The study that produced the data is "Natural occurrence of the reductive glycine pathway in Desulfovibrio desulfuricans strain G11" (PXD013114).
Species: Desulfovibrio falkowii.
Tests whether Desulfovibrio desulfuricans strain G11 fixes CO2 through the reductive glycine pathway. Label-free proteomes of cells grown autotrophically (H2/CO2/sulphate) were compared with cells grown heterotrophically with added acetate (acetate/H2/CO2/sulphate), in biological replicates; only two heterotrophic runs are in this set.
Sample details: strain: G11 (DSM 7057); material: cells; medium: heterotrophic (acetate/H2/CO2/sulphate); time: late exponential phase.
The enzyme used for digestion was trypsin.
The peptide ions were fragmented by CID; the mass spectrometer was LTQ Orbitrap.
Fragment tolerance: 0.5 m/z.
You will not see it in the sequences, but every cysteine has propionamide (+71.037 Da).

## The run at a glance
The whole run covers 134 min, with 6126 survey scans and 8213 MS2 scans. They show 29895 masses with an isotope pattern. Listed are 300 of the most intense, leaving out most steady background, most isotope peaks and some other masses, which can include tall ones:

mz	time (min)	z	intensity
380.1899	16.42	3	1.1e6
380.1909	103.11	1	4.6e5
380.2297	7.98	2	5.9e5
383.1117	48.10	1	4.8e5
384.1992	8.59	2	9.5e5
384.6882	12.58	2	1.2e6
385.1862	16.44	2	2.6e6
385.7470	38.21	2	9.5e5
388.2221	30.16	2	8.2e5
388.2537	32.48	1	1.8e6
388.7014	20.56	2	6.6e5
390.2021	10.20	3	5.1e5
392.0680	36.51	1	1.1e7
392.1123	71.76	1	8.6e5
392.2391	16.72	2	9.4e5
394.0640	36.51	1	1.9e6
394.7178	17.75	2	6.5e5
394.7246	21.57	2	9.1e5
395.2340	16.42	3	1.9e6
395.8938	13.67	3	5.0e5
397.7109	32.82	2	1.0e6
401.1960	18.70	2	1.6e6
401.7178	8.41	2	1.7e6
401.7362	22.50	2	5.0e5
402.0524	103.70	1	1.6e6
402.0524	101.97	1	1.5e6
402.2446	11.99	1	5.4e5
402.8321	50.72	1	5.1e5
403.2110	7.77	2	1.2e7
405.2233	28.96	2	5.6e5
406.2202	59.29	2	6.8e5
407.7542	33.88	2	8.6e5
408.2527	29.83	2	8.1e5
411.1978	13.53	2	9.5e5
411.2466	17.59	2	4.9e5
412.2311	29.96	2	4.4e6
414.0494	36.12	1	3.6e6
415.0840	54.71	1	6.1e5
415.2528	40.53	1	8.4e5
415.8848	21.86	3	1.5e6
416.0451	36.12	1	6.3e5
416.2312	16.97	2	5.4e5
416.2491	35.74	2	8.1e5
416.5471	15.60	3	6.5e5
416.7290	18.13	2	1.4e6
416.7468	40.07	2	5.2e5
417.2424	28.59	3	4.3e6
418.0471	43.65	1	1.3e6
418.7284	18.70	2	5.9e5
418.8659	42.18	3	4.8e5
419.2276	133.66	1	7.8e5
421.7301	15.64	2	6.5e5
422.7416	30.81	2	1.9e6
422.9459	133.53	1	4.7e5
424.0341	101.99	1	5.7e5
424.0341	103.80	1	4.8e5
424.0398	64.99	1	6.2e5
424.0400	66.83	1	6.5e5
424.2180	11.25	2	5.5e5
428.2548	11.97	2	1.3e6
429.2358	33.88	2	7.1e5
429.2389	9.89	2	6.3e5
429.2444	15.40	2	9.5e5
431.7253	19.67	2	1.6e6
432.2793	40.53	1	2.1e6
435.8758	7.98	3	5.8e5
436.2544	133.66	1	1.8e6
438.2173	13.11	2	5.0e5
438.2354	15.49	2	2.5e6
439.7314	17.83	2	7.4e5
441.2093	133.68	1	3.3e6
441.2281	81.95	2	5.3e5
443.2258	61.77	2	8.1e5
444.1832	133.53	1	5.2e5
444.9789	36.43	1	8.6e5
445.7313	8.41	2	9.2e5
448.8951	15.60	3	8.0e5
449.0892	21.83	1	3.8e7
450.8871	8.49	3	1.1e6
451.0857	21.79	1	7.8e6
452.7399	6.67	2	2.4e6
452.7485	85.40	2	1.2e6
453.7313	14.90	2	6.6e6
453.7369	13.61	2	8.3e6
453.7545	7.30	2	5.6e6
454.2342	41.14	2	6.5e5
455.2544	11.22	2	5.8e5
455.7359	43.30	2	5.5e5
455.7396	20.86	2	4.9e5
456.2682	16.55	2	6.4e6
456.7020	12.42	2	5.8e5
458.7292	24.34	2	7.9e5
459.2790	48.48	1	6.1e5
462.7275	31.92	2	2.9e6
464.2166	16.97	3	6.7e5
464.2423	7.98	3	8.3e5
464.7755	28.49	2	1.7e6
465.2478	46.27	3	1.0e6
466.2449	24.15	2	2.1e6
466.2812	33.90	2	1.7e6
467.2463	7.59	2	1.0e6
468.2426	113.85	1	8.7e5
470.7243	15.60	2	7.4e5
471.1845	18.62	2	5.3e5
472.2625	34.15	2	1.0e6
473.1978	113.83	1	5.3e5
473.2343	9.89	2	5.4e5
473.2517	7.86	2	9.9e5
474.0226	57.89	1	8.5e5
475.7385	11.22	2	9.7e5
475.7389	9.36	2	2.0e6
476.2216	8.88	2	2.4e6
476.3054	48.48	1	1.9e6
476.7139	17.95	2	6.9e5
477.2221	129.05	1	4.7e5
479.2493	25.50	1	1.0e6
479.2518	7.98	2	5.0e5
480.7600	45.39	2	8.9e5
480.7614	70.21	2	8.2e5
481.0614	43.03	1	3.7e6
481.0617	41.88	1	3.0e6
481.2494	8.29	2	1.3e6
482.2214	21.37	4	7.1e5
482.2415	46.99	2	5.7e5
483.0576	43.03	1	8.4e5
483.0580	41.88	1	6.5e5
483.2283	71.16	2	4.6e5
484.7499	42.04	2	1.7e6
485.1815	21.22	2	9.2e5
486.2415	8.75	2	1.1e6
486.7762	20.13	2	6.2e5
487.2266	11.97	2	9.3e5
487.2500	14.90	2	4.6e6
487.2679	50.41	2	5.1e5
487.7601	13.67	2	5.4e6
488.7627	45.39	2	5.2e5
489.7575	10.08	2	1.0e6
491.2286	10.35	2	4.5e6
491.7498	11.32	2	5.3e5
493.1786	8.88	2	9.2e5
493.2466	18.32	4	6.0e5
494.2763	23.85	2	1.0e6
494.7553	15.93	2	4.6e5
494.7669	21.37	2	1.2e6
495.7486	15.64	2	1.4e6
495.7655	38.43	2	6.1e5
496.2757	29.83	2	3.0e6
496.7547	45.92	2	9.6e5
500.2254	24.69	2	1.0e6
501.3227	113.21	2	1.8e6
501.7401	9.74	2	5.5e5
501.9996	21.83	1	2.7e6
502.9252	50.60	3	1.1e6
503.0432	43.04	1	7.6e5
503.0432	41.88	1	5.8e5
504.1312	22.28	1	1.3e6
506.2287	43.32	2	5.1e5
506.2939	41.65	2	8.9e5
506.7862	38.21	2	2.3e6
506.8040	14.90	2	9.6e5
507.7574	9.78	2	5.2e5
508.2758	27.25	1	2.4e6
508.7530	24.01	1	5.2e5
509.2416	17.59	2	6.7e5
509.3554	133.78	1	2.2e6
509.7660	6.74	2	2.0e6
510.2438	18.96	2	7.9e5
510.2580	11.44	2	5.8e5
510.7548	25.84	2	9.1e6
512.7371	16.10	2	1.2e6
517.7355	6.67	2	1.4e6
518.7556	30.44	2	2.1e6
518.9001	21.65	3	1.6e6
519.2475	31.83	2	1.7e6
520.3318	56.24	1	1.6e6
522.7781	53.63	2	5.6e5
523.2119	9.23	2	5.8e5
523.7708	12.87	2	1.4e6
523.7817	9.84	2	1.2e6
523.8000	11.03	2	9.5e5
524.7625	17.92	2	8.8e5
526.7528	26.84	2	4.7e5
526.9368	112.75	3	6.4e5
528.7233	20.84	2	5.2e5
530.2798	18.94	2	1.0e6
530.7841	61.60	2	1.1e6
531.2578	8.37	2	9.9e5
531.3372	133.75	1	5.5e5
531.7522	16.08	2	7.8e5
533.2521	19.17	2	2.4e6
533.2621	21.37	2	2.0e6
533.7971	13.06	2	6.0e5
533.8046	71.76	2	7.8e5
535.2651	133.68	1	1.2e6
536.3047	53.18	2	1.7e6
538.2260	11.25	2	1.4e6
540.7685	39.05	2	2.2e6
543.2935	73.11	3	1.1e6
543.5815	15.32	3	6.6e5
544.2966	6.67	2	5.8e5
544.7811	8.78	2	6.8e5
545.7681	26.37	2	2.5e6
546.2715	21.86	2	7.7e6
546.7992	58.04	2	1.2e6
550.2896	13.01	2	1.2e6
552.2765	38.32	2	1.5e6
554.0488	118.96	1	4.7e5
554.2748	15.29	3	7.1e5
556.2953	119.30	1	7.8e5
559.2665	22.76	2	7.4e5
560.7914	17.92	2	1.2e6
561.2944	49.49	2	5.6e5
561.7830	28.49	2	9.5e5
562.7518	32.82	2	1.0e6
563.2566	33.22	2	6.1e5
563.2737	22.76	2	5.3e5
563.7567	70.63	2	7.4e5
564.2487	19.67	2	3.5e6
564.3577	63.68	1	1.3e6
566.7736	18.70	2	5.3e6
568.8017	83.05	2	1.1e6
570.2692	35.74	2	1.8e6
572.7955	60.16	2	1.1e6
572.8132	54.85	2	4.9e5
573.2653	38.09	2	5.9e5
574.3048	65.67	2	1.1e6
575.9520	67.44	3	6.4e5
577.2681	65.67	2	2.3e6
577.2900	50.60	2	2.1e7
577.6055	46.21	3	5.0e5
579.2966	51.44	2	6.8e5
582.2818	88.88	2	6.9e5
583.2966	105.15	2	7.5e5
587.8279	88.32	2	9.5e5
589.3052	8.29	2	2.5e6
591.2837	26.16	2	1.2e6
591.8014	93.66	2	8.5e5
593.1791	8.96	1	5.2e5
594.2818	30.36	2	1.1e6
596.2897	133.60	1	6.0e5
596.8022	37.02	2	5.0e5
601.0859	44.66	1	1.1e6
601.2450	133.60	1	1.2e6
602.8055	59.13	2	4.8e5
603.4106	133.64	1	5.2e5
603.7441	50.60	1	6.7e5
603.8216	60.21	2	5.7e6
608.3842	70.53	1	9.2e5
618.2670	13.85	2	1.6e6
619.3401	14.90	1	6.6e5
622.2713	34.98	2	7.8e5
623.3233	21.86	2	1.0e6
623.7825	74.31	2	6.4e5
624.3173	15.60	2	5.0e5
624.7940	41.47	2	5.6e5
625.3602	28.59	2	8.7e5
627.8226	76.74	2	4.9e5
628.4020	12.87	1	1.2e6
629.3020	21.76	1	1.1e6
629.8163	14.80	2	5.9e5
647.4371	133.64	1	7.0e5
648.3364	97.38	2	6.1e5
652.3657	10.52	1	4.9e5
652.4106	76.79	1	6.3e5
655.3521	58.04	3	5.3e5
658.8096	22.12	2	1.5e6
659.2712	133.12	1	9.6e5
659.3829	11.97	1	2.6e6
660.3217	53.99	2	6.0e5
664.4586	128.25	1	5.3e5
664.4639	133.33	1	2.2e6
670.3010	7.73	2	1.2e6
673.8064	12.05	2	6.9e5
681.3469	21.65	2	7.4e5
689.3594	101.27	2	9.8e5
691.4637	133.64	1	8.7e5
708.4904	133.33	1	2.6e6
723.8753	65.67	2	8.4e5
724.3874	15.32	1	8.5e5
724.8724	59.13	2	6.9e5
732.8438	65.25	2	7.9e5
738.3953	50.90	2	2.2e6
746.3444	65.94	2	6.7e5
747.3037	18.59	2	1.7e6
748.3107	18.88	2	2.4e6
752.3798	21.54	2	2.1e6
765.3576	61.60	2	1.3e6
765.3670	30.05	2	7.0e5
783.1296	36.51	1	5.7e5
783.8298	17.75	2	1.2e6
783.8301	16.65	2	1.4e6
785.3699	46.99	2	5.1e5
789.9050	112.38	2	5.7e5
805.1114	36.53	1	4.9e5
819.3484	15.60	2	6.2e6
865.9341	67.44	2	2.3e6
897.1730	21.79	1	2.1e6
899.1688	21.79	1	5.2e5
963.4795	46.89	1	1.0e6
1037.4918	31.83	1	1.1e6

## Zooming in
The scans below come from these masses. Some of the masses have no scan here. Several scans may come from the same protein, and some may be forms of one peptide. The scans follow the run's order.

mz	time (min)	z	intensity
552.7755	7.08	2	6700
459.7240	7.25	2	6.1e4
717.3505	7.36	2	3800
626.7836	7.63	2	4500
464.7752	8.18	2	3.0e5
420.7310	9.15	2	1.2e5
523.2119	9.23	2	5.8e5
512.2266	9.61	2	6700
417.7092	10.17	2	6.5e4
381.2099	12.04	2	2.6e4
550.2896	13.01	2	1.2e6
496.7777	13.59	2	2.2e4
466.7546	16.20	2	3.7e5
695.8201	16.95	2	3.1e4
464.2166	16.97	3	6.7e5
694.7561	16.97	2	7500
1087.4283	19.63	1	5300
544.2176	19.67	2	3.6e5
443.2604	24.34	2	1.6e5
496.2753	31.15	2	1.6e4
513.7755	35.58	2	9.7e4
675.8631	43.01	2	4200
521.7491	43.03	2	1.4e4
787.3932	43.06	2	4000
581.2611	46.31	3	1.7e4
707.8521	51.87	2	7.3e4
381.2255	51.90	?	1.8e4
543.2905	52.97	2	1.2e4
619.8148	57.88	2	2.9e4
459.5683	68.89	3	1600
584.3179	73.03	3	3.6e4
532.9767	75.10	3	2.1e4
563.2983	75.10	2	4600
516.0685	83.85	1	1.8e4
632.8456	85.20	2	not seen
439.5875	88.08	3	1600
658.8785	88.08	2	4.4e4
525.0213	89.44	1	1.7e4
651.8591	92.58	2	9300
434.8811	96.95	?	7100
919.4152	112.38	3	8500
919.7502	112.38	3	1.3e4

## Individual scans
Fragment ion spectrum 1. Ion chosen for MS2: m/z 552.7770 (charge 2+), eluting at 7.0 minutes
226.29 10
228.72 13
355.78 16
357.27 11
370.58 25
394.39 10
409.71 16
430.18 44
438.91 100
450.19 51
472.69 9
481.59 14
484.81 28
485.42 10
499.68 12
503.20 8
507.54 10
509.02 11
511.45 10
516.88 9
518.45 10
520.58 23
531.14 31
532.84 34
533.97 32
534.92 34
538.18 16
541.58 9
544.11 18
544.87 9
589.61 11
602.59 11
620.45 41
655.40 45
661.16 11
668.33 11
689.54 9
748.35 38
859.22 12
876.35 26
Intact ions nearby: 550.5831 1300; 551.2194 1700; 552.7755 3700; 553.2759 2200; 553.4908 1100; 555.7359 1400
Potential peptides:
  VEQQAVM[Oxidation]QR (near certain, 99%)
Identified fragments: 357.27 -> b3, 438.91 -> y7++, 450.19 -> y3, 503.20 -> y8++, 538.18 -> b5-H2O, 620.45 -> y5, 655.40 -> b6, 748.35 -> y6, 876.35 -> y7

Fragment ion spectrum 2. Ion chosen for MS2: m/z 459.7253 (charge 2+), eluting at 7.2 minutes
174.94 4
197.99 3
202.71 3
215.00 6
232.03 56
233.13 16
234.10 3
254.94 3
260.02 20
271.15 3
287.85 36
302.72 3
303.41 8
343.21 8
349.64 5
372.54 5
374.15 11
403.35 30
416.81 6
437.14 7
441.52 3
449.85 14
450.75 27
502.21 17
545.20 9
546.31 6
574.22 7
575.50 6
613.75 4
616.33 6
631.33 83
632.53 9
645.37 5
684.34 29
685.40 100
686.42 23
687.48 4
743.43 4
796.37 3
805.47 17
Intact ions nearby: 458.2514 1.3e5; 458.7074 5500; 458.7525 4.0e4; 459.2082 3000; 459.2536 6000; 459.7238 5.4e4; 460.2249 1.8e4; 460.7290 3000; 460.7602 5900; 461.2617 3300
Potential peptides:
  ICEQAGAR (near certain, 99%)
Identified fragments: 174.94 -> y1, 260.02 -> a2, 287.85 -> b2, 303.41 -> y3, 374.15 -> y4, 403.35 -> y7++, 450.75 -> prec-H2O++, 502.21 -> y5, 545.20 -> b4, 616.33 -> b5, 631.33 -> y6, 632.53 -> y6 M+1, 805.47 -> y7

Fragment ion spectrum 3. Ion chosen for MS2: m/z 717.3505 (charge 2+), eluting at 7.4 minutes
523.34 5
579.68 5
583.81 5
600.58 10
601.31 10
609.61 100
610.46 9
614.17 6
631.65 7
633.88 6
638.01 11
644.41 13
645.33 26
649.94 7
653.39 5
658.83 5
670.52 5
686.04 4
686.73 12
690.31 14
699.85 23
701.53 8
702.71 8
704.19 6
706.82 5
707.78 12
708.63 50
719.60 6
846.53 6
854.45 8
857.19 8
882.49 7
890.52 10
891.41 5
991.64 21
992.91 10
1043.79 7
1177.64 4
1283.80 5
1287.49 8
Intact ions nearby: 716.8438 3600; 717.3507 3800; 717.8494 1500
Potential peptides:
  SGAPETADKENSVK at M+1 (near certain, 98%)
Identified fragments: 609.61 -> y11++, 614.17 -> b7, 704.19 -> y6, 707.78 -> prec-H2O++, 708.63 -> prec-NH3++, 857.19 -> b9, 890.52 -> y8, 891.41 -> y8 M+1, 991.64 -> y9

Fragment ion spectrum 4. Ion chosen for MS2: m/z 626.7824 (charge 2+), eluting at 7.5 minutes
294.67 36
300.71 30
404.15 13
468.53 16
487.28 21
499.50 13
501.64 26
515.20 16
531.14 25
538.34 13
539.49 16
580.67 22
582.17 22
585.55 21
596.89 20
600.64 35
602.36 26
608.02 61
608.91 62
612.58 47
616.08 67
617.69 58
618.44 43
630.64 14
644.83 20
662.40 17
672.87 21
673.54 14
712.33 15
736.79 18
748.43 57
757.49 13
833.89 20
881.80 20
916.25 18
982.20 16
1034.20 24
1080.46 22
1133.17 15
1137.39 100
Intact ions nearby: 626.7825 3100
Potential peptides: no confident match

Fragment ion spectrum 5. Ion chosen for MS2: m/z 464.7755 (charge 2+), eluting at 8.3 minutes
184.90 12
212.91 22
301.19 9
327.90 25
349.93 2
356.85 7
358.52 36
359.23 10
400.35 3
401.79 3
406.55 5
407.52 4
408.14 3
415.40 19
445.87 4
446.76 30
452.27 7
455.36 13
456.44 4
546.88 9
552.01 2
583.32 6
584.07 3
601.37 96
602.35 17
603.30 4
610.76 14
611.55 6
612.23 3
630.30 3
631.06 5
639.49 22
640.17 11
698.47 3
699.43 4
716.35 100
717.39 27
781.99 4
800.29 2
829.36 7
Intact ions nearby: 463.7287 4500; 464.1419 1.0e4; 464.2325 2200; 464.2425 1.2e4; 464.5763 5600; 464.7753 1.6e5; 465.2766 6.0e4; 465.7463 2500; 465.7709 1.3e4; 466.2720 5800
Potential peptides:
  VLDPTQKK (near certain, 99%)
Identified fragments: 184.90 -> a2, 212.91 -> b2, 301.19 -> y5++, 327.90 -> b3, 358.52 -> y6++, 415.40 -> y7++, 583.32 -> y5-H2O, 601.37 -> y5, 602.35 -> y5 M+1, 716.35 -> y6, 717.39 -> y6 M+1, 829.36 -> y7

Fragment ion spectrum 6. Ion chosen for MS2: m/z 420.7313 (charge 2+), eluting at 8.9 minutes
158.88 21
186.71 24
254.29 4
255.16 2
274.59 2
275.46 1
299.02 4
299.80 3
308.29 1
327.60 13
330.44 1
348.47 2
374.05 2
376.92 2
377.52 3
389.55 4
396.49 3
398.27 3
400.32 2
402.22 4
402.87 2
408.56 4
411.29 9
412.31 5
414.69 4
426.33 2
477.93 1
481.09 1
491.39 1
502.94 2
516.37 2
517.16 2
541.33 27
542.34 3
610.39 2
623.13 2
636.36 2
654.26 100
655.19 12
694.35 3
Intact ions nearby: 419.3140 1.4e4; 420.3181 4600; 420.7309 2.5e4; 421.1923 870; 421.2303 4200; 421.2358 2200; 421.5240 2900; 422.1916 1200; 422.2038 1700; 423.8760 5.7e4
Potential peptides:
  SVIDAHAK (near certain, 99%)
Identified fragments: 158.88 -> a2, 327.60 -> y6++, 541.33 -> y5, 542.34 -> y5 M+1, 654.26 -> y6, 655.19 -> y6 M+1, 694.35 -> b7

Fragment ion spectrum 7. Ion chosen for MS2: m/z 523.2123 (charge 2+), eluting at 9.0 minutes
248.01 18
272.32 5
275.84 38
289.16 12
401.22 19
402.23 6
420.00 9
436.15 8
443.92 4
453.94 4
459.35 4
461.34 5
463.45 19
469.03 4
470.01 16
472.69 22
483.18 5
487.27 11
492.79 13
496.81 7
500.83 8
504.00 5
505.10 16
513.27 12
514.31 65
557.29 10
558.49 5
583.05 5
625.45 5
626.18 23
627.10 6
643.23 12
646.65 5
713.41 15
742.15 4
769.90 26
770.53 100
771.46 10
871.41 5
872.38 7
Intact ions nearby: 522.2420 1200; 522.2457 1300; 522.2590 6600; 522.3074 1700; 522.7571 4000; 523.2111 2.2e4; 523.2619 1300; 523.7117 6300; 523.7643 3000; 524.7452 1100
Potential peptides:
  TCGSYCGGR (near certain, 99%)
Identified fragments: 248.01 -> a2, 275.84 -> b2, 289.16 -> y3, 420.00 -> b4, 472.69 -> y8++, 514.31 -> prec-H2O++, 583.05 -> b5, 626.18 -> y5, 627.10 -> y5 M+1, 713.41 -> y6, 770.53 -> y7, 771.46 -> y7 M+1, 871.41 -> b8

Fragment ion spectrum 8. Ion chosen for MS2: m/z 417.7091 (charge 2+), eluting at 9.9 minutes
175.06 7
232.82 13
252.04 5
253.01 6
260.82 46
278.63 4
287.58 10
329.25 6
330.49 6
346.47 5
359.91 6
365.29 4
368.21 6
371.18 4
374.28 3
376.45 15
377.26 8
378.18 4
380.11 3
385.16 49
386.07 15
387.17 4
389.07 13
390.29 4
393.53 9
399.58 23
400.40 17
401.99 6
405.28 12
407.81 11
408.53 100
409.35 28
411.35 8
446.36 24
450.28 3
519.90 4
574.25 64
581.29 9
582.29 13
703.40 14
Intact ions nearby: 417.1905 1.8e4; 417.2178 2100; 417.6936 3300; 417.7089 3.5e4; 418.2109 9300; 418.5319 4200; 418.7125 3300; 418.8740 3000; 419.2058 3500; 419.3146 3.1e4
Potential peptides:
  MEQGTIR (near certain, 98%)
Identified fragments: 175.06 -> y1, 260.82 -> b2, 287.58 -> y5++, 389.07 -> b3 or y3, 408.53 -> prec-H2O++, 446.36 -> y4, 574.25 -> y5, 703.40 -> y6

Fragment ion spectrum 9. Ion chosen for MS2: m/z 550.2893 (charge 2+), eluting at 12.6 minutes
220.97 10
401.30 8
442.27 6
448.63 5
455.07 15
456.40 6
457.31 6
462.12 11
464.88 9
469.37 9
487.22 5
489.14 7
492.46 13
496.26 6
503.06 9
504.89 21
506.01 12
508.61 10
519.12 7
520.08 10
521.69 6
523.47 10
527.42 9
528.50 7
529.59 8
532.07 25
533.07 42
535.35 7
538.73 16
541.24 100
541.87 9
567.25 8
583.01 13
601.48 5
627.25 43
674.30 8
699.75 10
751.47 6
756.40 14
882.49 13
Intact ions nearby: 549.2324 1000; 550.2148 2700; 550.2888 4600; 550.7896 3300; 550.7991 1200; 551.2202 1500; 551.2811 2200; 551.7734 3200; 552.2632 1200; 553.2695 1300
Potential peptides:
  ANSAEPQAIAK (very likely, 90%)
Identified fragments: 455.07 -> b5-H2O, 541.24 -> prec-H2O++, 627.25 -> y6, 751.47 -> b8-H2O, 756.40 -> y7, 882.49 -> b9

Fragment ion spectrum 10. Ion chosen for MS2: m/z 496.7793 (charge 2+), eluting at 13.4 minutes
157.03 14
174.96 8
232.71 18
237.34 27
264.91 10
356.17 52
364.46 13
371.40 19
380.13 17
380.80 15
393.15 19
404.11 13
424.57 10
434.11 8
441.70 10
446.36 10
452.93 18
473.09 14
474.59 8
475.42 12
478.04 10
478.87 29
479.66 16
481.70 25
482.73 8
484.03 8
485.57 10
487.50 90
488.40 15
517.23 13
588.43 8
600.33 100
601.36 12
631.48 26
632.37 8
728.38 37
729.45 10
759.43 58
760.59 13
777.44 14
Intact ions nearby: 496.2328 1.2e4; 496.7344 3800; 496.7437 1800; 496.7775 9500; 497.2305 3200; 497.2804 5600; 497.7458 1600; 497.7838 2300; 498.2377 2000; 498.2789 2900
Potential peptides:
  TYQPSKIR (toss-up, 55%)
Identified fragments: 157.03 -> y1-H2O, 174.96 -> y1, 264.91 -> b2, 393.15 -> b3, 446.36 -> y7++, 473.09 -> b4-NH3, 487.50 -> prec-H2O++, 600.33 -> y5, 601.36 -> y5 M+1, 728.38 -> y6, 729.45 -> y6 M+1

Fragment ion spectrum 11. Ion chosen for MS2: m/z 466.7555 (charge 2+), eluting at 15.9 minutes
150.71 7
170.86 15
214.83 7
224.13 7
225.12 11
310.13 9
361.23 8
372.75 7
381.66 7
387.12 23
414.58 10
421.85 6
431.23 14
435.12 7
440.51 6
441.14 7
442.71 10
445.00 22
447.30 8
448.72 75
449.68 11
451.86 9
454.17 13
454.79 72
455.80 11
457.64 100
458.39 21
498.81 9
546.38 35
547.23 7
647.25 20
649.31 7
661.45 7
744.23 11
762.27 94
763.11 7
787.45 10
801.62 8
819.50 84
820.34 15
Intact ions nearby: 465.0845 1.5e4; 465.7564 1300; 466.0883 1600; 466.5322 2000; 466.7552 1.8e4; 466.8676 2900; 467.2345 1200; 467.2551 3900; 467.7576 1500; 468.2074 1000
Potential peptides:
  IGDTTANLK (near certain, 99%)
Identified fragments: 170.86 -> b2, 372.75 -> y7-H2O++, 381.66 -> y7++, 387.12 -> b4, 445.00 -> y4, 457.64 -> prec-H2O++, 546.38 -> y5, 547.23 -> y5 M+1, 647.25 -> y6, 744.23 -> y7-H2O, 762.27 -> y7, 763.11 -> y7 M+1, 819.50 -> y8, 820.34 -> y8 M+1

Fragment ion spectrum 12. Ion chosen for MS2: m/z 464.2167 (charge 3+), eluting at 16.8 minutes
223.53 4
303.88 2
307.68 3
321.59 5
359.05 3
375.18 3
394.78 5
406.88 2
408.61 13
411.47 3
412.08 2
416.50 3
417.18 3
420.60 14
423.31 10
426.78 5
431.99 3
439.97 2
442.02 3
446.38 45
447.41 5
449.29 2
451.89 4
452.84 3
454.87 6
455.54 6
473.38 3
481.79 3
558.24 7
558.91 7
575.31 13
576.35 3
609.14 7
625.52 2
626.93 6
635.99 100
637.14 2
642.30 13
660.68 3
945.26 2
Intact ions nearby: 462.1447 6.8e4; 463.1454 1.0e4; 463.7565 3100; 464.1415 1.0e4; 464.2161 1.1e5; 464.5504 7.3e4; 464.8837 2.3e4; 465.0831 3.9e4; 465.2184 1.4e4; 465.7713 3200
Potential peptides:
  CTRPICEPCR (near certain, 99%)
Identified fragments: 375.18 -> y5++, 408.61 -> b6++, 446.38 -> y3, 447.41 -> y3 M+1, 473.38 -> b7++, 575.31 -> y4, 576.35 -> y4 M+1, 642.30 -> b5

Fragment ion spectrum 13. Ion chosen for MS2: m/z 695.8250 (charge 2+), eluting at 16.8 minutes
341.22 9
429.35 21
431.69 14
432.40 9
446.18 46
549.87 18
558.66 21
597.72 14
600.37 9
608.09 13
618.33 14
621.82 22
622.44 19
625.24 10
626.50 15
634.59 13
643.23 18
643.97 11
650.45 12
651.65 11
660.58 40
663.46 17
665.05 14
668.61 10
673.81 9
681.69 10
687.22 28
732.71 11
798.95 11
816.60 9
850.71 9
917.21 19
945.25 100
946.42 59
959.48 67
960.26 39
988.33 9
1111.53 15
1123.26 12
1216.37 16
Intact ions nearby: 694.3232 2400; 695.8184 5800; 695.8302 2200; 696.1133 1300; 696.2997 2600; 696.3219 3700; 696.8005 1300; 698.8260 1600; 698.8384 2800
Potential peptides:
  CTRPICEPCR (near certain, 99%)
Identified fragments: 431.69 -> y6++, 446.18 -> y3, 625.24 -> b5-NH3, 945.25 -> b7, 946.42 -> b7 M+1, 959.48 -> y7, 1216.37 -> y9 or b9

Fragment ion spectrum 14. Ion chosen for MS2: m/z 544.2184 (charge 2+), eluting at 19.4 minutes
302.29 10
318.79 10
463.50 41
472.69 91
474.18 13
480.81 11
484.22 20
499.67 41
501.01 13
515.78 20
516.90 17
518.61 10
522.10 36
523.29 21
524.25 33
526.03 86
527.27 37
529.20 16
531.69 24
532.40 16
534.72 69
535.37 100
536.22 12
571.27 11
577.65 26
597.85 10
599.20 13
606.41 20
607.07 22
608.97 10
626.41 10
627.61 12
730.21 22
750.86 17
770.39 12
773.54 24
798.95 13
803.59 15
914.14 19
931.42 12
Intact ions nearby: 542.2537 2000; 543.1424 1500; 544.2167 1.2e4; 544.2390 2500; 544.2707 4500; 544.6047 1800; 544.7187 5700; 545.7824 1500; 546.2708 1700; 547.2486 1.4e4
Against scan 7, this peptide measures about 42.01 Da heavier. The peaks in common include scan 7's y5, y7 and y8++.
Potential peptides:
  [Acetyl]-TCGSYCGGR (near certain, 98%)
Identified fragments: 463.50 -> y4, 472.69 -> y8++, 535.37 -> prec-H2O++, 607.07 -> b5-H2O, 626.41 -> y5, 770.39 -> y7

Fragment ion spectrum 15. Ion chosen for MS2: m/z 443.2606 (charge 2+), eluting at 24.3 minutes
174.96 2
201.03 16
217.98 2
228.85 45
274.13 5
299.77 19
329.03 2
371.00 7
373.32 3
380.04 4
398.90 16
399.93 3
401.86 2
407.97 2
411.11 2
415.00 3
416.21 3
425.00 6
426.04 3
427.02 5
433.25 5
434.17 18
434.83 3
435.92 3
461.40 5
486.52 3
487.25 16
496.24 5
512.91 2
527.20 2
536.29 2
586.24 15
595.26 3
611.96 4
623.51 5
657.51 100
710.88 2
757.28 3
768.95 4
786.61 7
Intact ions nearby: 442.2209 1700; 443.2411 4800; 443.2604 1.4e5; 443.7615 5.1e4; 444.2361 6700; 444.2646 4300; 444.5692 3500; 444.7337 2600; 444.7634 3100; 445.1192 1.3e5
Potential peptides:
  VEAVNVVR (near certain, 99%)
Identified fragments: 174.96 -> y1, 201.03 -> a2, 228.85 -> b2, 274.13 -> y2, 299.77 -> b3, 373.32 -> y3, 398.90 -> b4, 399.93 -> b4 M+1, 434.17 -> prec-H2O++, 487.25 -> y4, 496.24 -> b5-NH3, 586.24 -> y5, 595.26 -> b6-NH3, 657.51 -> y6

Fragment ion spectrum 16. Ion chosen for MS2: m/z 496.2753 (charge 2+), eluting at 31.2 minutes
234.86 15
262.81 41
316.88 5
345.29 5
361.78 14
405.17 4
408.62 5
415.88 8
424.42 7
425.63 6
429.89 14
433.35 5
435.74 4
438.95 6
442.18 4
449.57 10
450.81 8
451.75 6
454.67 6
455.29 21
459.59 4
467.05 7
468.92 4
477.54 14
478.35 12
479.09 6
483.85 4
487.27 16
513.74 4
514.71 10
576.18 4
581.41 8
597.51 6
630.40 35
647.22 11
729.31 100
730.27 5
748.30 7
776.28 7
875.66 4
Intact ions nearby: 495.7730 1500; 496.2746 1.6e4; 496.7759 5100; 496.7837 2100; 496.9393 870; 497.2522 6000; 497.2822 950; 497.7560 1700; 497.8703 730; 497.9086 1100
Potential peptides:
  VYVGEVTPK (very likely, 95%)
Identified fragments: 234.86 -> a2, 262.81 -> b2, 345.29 -> y3, 487.27 -> prec-H2O++, 630.40 -> y6, 647.22 -> b6, 729.31 -> y7, 748.30 -> b7

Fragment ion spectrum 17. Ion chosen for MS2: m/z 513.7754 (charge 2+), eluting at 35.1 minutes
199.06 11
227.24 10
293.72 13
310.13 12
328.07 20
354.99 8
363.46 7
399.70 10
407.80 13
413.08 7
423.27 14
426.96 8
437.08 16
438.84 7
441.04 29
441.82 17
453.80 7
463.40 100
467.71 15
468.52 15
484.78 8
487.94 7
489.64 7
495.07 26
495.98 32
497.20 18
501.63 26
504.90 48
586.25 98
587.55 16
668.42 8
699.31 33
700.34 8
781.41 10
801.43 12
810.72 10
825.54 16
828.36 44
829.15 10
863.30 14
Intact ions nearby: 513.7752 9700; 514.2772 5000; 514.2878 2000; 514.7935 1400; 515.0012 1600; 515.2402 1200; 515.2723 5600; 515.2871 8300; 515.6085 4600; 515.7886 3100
Potential peptides:
  TPELPENVK (near certain, 99%)
Identified fragments: 199.06 -> b2, 293.72 -> y5++, 310.13 -> b3-H2O, 328.07 -> b3, 413.08 -> a4, 441.04 -> b4, 463.40 -> y8++, 504.90 -> prec-H2O++, 586.25 -> y5, 699.31 -> y6, 700.34 -> y6 M+1, 781.41 -> b7, 828.36 -> y7, 863.30 -> b8-NH3

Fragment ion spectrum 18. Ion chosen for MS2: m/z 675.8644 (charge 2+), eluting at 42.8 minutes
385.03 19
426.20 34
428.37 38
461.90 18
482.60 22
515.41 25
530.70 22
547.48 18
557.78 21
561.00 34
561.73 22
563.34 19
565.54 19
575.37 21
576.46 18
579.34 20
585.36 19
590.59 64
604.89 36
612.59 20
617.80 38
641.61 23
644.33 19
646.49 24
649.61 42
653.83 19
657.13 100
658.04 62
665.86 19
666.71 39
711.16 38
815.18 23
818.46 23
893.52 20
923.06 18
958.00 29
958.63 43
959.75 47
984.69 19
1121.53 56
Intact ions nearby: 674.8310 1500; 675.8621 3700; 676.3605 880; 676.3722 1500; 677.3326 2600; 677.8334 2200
Potential peptides:
  TQYSLSDKPALK (very likely, 90%)
Identified fragments: 428.37 -> y4, 575.37 -> b5-H2O, 666.71 -> prec-H2O++, 958.63 -> y9, 1121.53 -> y10

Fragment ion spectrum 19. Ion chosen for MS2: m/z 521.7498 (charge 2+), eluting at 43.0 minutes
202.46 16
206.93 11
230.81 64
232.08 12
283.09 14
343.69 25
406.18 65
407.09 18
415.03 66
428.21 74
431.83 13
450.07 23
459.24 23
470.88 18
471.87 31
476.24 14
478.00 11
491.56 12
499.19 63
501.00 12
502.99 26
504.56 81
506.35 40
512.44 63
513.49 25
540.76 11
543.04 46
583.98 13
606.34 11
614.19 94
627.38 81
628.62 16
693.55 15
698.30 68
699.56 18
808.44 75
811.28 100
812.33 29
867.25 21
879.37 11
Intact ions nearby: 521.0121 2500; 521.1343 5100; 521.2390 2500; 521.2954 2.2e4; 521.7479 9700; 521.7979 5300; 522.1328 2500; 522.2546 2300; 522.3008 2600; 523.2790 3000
Potential peptides:
  YADSFQVGR (near certain, 99%)
Identified fragments: 206.93 -> a2, 232.08 -> y2, 459.24 -> y4, 512.44 -> prec-H2O++, 606.34 -> y5, 693.55 -> y6, 808.44 -> y7, 811.28 -> b7, 812.33 -> b7 M+1, 879.37 -> y8

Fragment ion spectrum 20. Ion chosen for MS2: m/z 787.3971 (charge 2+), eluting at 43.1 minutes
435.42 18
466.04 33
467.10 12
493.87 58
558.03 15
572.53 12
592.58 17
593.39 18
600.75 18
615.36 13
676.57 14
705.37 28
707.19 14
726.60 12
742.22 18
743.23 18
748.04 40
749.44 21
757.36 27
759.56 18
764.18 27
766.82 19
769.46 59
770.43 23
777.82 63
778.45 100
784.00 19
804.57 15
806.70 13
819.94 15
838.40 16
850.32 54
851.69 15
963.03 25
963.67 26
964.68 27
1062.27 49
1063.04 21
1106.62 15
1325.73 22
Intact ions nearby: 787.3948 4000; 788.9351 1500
Potential peptides: none found

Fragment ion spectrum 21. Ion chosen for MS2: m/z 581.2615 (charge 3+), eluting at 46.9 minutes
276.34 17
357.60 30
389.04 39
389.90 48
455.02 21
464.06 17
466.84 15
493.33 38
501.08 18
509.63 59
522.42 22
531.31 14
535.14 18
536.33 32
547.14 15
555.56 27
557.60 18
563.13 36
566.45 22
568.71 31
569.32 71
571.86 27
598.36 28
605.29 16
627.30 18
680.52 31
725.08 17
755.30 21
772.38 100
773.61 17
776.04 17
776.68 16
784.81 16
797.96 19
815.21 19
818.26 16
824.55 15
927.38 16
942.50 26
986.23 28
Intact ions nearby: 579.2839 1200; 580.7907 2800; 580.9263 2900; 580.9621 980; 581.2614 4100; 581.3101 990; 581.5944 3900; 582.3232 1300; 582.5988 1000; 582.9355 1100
Potential peptides: not identified

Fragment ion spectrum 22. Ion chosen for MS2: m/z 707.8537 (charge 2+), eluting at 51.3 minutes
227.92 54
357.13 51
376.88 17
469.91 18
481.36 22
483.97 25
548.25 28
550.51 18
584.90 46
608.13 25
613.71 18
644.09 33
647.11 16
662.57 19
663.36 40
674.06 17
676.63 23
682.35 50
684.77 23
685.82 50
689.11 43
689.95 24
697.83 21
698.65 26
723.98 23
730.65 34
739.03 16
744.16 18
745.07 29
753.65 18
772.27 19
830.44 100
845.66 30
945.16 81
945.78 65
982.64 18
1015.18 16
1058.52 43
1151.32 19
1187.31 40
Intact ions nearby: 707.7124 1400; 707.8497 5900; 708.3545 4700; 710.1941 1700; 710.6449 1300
Potential peptides:
  NLEIDPNAQCVK (near certain, 99%)
Identified fragments: 227.92 -> b2, 357.13 -> b3, 548.25 -> y4, 682.35 -> b6, 698.65 -> prec-H2O++, 830.44 -> y7, 945.16 -> y8, 1058.52 -> y9, 1187.31 -> y10

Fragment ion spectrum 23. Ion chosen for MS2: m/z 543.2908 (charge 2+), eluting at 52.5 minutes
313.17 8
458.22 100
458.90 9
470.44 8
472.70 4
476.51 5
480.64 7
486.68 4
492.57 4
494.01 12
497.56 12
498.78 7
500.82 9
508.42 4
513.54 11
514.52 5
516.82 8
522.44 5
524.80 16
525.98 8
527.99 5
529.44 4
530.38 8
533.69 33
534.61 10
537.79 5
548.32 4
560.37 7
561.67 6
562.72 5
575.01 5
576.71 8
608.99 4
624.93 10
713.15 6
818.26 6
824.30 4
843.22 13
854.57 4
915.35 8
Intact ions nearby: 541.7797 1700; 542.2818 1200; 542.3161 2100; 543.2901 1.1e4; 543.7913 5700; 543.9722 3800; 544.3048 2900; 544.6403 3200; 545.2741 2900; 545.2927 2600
Potential peptides:
  VAPGDIMVAGR (near certain, 98%)
Identified fragments: 458.22 -> y9++, 494.01 -> y10++, 818.26 -> y8, 915.35 -> y9

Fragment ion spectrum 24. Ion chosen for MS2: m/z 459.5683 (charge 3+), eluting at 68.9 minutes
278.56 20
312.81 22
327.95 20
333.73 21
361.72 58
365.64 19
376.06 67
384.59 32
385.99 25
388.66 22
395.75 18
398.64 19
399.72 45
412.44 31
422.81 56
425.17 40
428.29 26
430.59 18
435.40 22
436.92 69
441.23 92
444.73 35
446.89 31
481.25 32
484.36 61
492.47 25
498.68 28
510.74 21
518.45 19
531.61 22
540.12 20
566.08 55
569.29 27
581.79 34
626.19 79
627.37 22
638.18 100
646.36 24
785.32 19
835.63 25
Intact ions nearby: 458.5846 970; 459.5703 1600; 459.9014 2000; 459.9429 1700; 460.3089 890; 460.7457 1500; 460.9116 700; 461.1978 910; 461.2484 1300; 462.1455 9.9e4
Potential peptides: no reliable match

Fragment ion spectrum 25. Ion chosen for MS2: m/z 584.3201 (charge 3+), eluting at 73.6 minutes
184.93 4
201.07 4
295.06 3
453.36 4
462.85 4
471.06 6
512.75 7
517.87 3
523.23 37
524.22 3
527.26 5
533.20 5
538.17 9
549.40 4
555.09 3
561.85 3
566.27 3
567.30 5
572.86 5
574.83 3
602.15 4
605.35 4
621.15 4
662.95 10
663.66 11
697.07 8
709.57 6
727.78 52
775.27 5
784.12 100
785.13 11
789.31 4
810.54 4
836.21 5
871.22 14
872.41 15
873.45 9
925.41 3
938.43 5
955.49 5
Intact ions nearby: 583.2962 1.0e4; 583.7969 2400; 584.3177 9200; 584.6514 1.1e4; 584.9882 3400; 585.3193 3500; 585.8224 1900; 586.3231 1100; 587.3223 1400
Potential peptides:
  ALLEDNERPQSPLIR (near certain, 99%)
Identified fragments: 523.23 -> y13+++, 567.30 -> y5-H2O, 605.35 -> y10++, 662.95 -> y11++, 727.78 -> y12++, 784.12 -> y13++, 810.54 -> y7

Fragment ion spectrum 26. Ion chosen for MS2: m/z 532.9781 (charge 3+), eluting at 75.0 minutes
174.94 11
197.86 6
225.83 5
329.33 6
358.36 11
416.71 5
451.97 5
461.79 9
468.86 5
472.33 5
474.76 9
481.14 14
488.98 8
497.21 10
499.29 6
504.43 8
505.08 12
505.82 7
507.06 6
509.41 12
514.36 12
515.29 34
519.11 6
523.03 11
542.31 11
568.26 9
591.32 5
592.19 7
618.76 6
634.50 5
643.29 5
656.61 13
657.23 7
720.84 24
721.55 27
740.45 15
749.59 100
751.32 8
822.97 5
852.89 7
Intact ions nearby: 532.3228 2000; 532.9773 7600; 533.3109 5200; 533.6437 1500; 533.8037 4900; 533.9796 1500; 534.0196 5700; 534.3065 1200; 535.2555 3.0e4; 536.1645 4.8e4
Potential peptides: none found

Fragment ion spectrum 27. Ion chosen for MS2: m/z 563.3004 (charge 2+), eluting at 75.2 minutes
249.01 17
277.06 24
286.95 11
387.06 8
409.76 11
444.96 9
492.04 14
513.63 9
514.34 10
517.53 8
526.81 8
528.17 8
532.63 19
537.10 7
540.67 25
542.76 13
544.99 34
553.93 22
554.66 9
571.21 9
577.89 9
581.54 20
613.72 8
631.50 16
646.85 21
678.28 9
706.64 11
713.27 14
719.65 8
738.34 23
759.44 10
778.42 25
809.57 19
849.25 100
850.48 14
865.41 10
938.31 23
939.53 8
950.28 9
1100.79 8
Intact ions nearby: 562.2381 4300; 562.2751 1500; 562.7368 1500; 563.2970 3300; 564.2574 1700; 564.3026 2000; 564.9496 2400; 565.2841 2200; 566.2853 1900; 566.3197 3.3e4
Potential peptides:
  YLAFAQVADK (very likely, 90%)
Identified fragments: 249.01 -> a2, 277.06 -> b2, 631.50 -> y6, 778.42 -> y7, 849.25 -> y8

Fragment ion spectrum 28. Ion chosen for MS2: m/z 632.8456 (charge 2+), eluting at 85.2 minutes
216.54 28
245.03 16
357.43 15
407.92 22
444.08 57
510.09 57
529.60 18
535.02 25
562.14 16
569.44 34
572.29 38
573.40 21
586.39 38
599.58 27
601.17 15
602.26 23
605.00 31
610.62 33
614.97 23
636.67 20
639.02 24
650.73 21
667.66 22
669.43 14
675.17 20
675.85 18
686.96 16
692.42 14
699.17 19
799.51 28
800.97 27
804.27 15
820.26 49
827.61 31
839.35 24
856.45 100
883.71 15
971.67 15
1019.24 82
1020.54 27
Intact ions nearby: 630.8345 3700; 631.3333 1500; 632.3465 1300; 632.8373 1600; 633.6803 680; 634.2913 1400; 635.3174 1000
Potential peptides:
  MLYGNLQSPLK at M+1 (near certain, 99%)
Identified fragments: 245.03 -> b2, 407.92 -> b3, 444.08 -> y4, 510.09 -> y9++, 562.14 -> b5-NH3, 572.29 -> y5, 675.17 -> b6-NH3, 799.51 -> y7, 820.26 -> b7, 839.35 -> y8-NH3, 856.45 -> y8, 1019.24 -> y9

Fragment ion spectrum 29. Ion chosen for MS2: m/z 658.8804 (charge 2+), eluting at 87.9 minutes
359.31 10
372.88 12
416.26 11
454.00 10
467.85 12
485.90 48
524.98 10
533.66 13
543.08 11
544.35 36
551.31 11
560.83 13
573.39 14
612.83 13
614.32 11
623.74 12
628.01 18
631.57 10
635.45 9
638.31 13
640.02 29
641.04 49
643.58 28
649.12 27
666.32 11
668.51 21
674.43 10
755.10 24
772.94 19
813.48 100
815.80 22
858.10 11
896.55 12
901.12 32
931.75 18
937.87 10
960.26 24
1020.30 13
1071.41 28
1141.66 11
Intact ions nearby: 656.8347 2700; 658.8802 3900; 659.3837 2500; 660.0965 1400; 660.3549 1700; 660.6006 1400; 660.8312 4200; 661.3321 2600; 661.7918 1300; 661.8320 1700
Potential peptides:
  STTTIGLVQGLAR (near certain, 99%)
Identified fragments: 359.31 -> y3, 416.26 -> y4, 543.08 -> b6-H2O, 544.35 -> y5, 674.43 -> b7, 813.48 -> y8, 901.12 -> b9, 1071.41 -> b11

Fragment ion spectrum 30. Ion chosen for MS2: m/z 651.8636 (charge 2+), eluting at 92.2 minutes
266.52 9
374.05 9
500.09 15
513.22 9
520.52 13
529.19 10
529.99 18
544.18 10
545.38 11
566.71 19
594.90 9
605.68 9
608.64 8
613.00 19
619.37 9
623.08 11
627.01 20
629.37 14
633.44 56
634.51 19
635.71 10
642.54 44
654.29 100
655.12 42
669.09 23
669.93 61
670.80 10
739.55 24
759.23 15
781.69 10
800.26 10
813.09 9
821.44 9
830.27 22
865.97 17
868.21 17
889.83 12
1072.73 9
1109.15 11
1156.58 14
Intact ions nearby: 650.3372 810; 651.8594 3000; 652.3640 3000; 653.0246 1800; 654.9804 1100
Potential peptides:
  IMEVATIPVMAK (near certain, 99%)
Identified fragments: 374.05 -> b3, 529.99 -> y10++, 544.18 -> b5, 545.38 -> y5, 642.54 -> prec-H2O++, 759.23 -> y7, 830.27 -> y8, 1156.58 -> b11

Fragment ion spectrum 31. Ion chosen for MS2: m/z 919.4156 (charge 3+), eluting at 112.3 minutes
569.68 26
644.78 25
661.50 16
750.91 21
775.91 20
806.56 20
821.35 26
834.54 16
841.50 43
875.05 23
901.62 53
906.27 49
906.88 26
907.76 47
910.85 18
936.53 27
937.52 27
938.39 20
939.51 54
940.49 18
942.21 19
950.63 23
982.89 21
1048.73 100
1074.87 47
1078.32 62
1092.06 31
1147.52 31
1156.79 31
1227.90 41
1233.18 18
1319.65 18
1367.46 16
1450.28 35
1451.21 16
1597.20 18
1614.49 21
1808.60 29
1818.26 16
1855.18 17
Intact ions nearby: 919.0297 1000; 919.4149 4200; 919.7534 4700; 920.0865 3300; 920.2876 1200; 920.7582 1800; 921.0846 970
Potential peptides:
  AAEGFLHTTFPYDPAMTNMSEAAQR (very likely, 90%)
Identified fragments: 569.68 -> y10++, 644.78 -> y12-H2O++, 661.50 -> y6, 841.50 -> y15++, 875.05 -> b16++, 906.27 -> y8, 982.89 -> b18++, 1048.73 -> b19++, 1092.06 -> b20++, 1147.52 -> b21-H2O++, 1156.79 -> b21++, 1227.90 -> b23++

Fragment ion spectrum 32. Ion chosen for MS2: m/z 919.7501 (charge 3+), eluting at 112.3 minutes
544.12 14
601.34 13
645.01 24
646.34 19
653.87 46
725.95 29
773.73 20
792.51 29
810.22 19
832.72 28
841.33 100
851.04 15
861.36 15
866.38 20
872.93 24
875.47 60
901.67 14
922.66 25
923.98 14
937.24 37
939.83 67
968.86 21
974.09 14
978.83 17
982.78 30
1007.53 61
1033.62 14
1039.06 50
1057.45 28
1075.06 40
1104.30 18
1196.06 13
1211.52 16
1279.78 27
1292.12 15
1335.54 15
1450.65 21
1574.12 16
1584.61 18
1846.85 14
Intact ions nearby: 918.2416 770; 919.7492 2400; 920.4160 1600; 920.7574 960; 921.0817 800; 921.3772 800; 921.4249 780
Potential peptides:
  AAEGFLHTTFPYDPAMTNMSEAAQR at M+1 (very likely, 90%)
Identified fragments: 645.01 -> y12-H2O++, 653.87 -> y12++, 725.95 -> b13++, 792.51 -> y7, 810.22 -> b15++ or y21+++, 841.33 -> y15++, 866.38 -> b16-H2O++ or y23-H2O+++, 875.47 -> b16++, 974.09 -> b18-H2O++, 982.78 -> b18++, 1007.53 -> y9, 1057.45 -> b10-H2O, 1335.54 -> b12, 1450.65 -> b13, 1584.61 -> y14

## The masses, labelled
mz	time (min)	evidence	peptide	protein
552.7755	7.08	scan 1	VEQQAVM[Oxidation]QR	fhs
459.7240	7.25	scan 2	ICEQAGAR	fhs
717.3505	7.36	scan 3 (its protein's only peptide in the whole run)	SGAPETADKENSVK at M+1	Uncharacterized protein (A0ABQ0EC65) (rests on one peptide)
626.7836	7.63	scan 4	no label	-
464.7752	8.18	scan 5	VLDPTQKK	rpsO
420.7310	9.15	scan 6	SVIDAHAK	rpsO
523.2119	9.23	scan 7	TCGSYCGGR	-
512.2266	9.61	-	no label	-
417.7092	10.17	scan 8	MEQGTIR	pdxS
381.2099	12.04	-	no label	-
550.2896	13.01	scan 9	ANSAEPQAIAK	ABC transporter substrate-binding protein (A0ABQ0E841)
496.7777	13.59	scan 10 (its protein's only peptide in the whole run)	TYQPSKIR (uncertain)	rpmH, if the peptide is right (rests on one peptide)
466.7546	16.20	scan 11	IGDTTANLK	Rubrerythrin family protein (A0ABQ0E8M4)
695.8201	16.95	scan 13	CTRPICEPCR	-
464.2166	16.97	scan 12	CTRPICEPCR	-
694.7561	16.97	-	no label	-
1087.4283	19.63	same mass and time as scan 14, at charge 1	[Acetyl]-TCGSYCGGR	-
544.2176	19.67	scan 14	[Acetyl]-TCGSYCGGR	-
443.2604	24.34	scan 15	VEAVNVVR	rplW
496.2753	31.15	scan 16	VYVGEVTPK	ABC transporter substrate-binding protein (A0ABQ0E841)
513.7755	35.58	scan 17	TPELPENVK	Uncharacterized protein (A0ABQ0E4P7)
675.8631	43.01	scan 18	TQYSLSDKPALK	fhs
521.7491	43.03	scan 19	YADSFQVGR	Thiosulfate reductase (A0ABQ0E607)
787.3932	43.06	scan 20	no label	-
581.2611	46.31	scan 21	no label	-
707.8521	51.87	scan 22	NLEIDPNAQCVK	-
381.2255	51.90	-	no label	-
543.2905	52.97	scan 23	VAPGDIMVAGR	leuD
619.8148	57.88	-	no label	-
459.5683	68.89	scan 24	no label	-
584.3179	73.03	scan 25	ALLEDNERPQSPLIR	Thiosulfate reductase (A0ABQ0E607)
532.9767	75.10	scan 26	no label	-
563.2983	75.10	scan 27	YLAFAQVADK	Rubrerythrin family protein (A0ABQ0E8M4)
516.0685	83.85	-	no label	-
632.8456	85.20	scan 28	MLYGNLQSPLK at M+1	Thiosulfate reductase (A0ABQ0E607)
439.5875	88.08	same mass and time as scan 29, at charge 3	STTTIGLVQGLAR	fhs
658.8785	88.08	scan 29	STTTIGLVQGLAR	fhs
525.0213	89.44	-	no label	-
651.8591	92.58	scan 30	IMEVATIPVMAK	pdxS
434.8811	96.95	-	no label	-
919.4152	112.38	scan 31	AAEGFLHTTFPYDPAMTNMSEAAQR	ABC transporter substrate-binding protein (A0ABQ0E841)
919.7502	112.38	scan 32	AAEGFLHTTFPYDPAMTNMSEAAQR at M+1	ABC transporter substrate-binding protein (A0ABQ0E841)

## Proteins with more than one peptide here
- Scans 1, 2, 18 and 29: 4 peptides of Formate--tetrahydrofolate ligase (fhs, A0ABQ0E724). These scans cover residues 48-56, 81-93, 429-436 and 523-534 of its 591 residues.
- Scans 5 and 6: 2 peptides of Small ribosomal subunit protein uS15 (rpsO, A0ABQ0EBW2). These scans cover residues 2-17 of its 89 residues.
- Scans 8 and 30: 2 peptides of Pyridoxal 5'-phosphate synthase subunit PdxS (pdxS, A0ABQ0E4Z6). These scans cover residues 1-7 and 69-80 of its 293 residues.
- Scans 9, 16, 31 and 32: 3 peptides of ABC transporter substrate-binding protein (Defa_13500, A0ABQ0E841). These scans cover residues 266-290, 325-335 and 373-381 of its 381 residues.
- Scans 11 and 27: 2 peptides of Rubrerythrin family protein (Defa_16370, A0ABQ0E8M4). These scans cover residues 22-31 and 62-70 of its 167 residues.
- Scans 19, 25 and 28: 3 peptides of Thiosulfate reductase (Defa_06500, A0ABQ0E607). These scans cover residues 1-11, 23-37 and 269-277 of its 674 residues.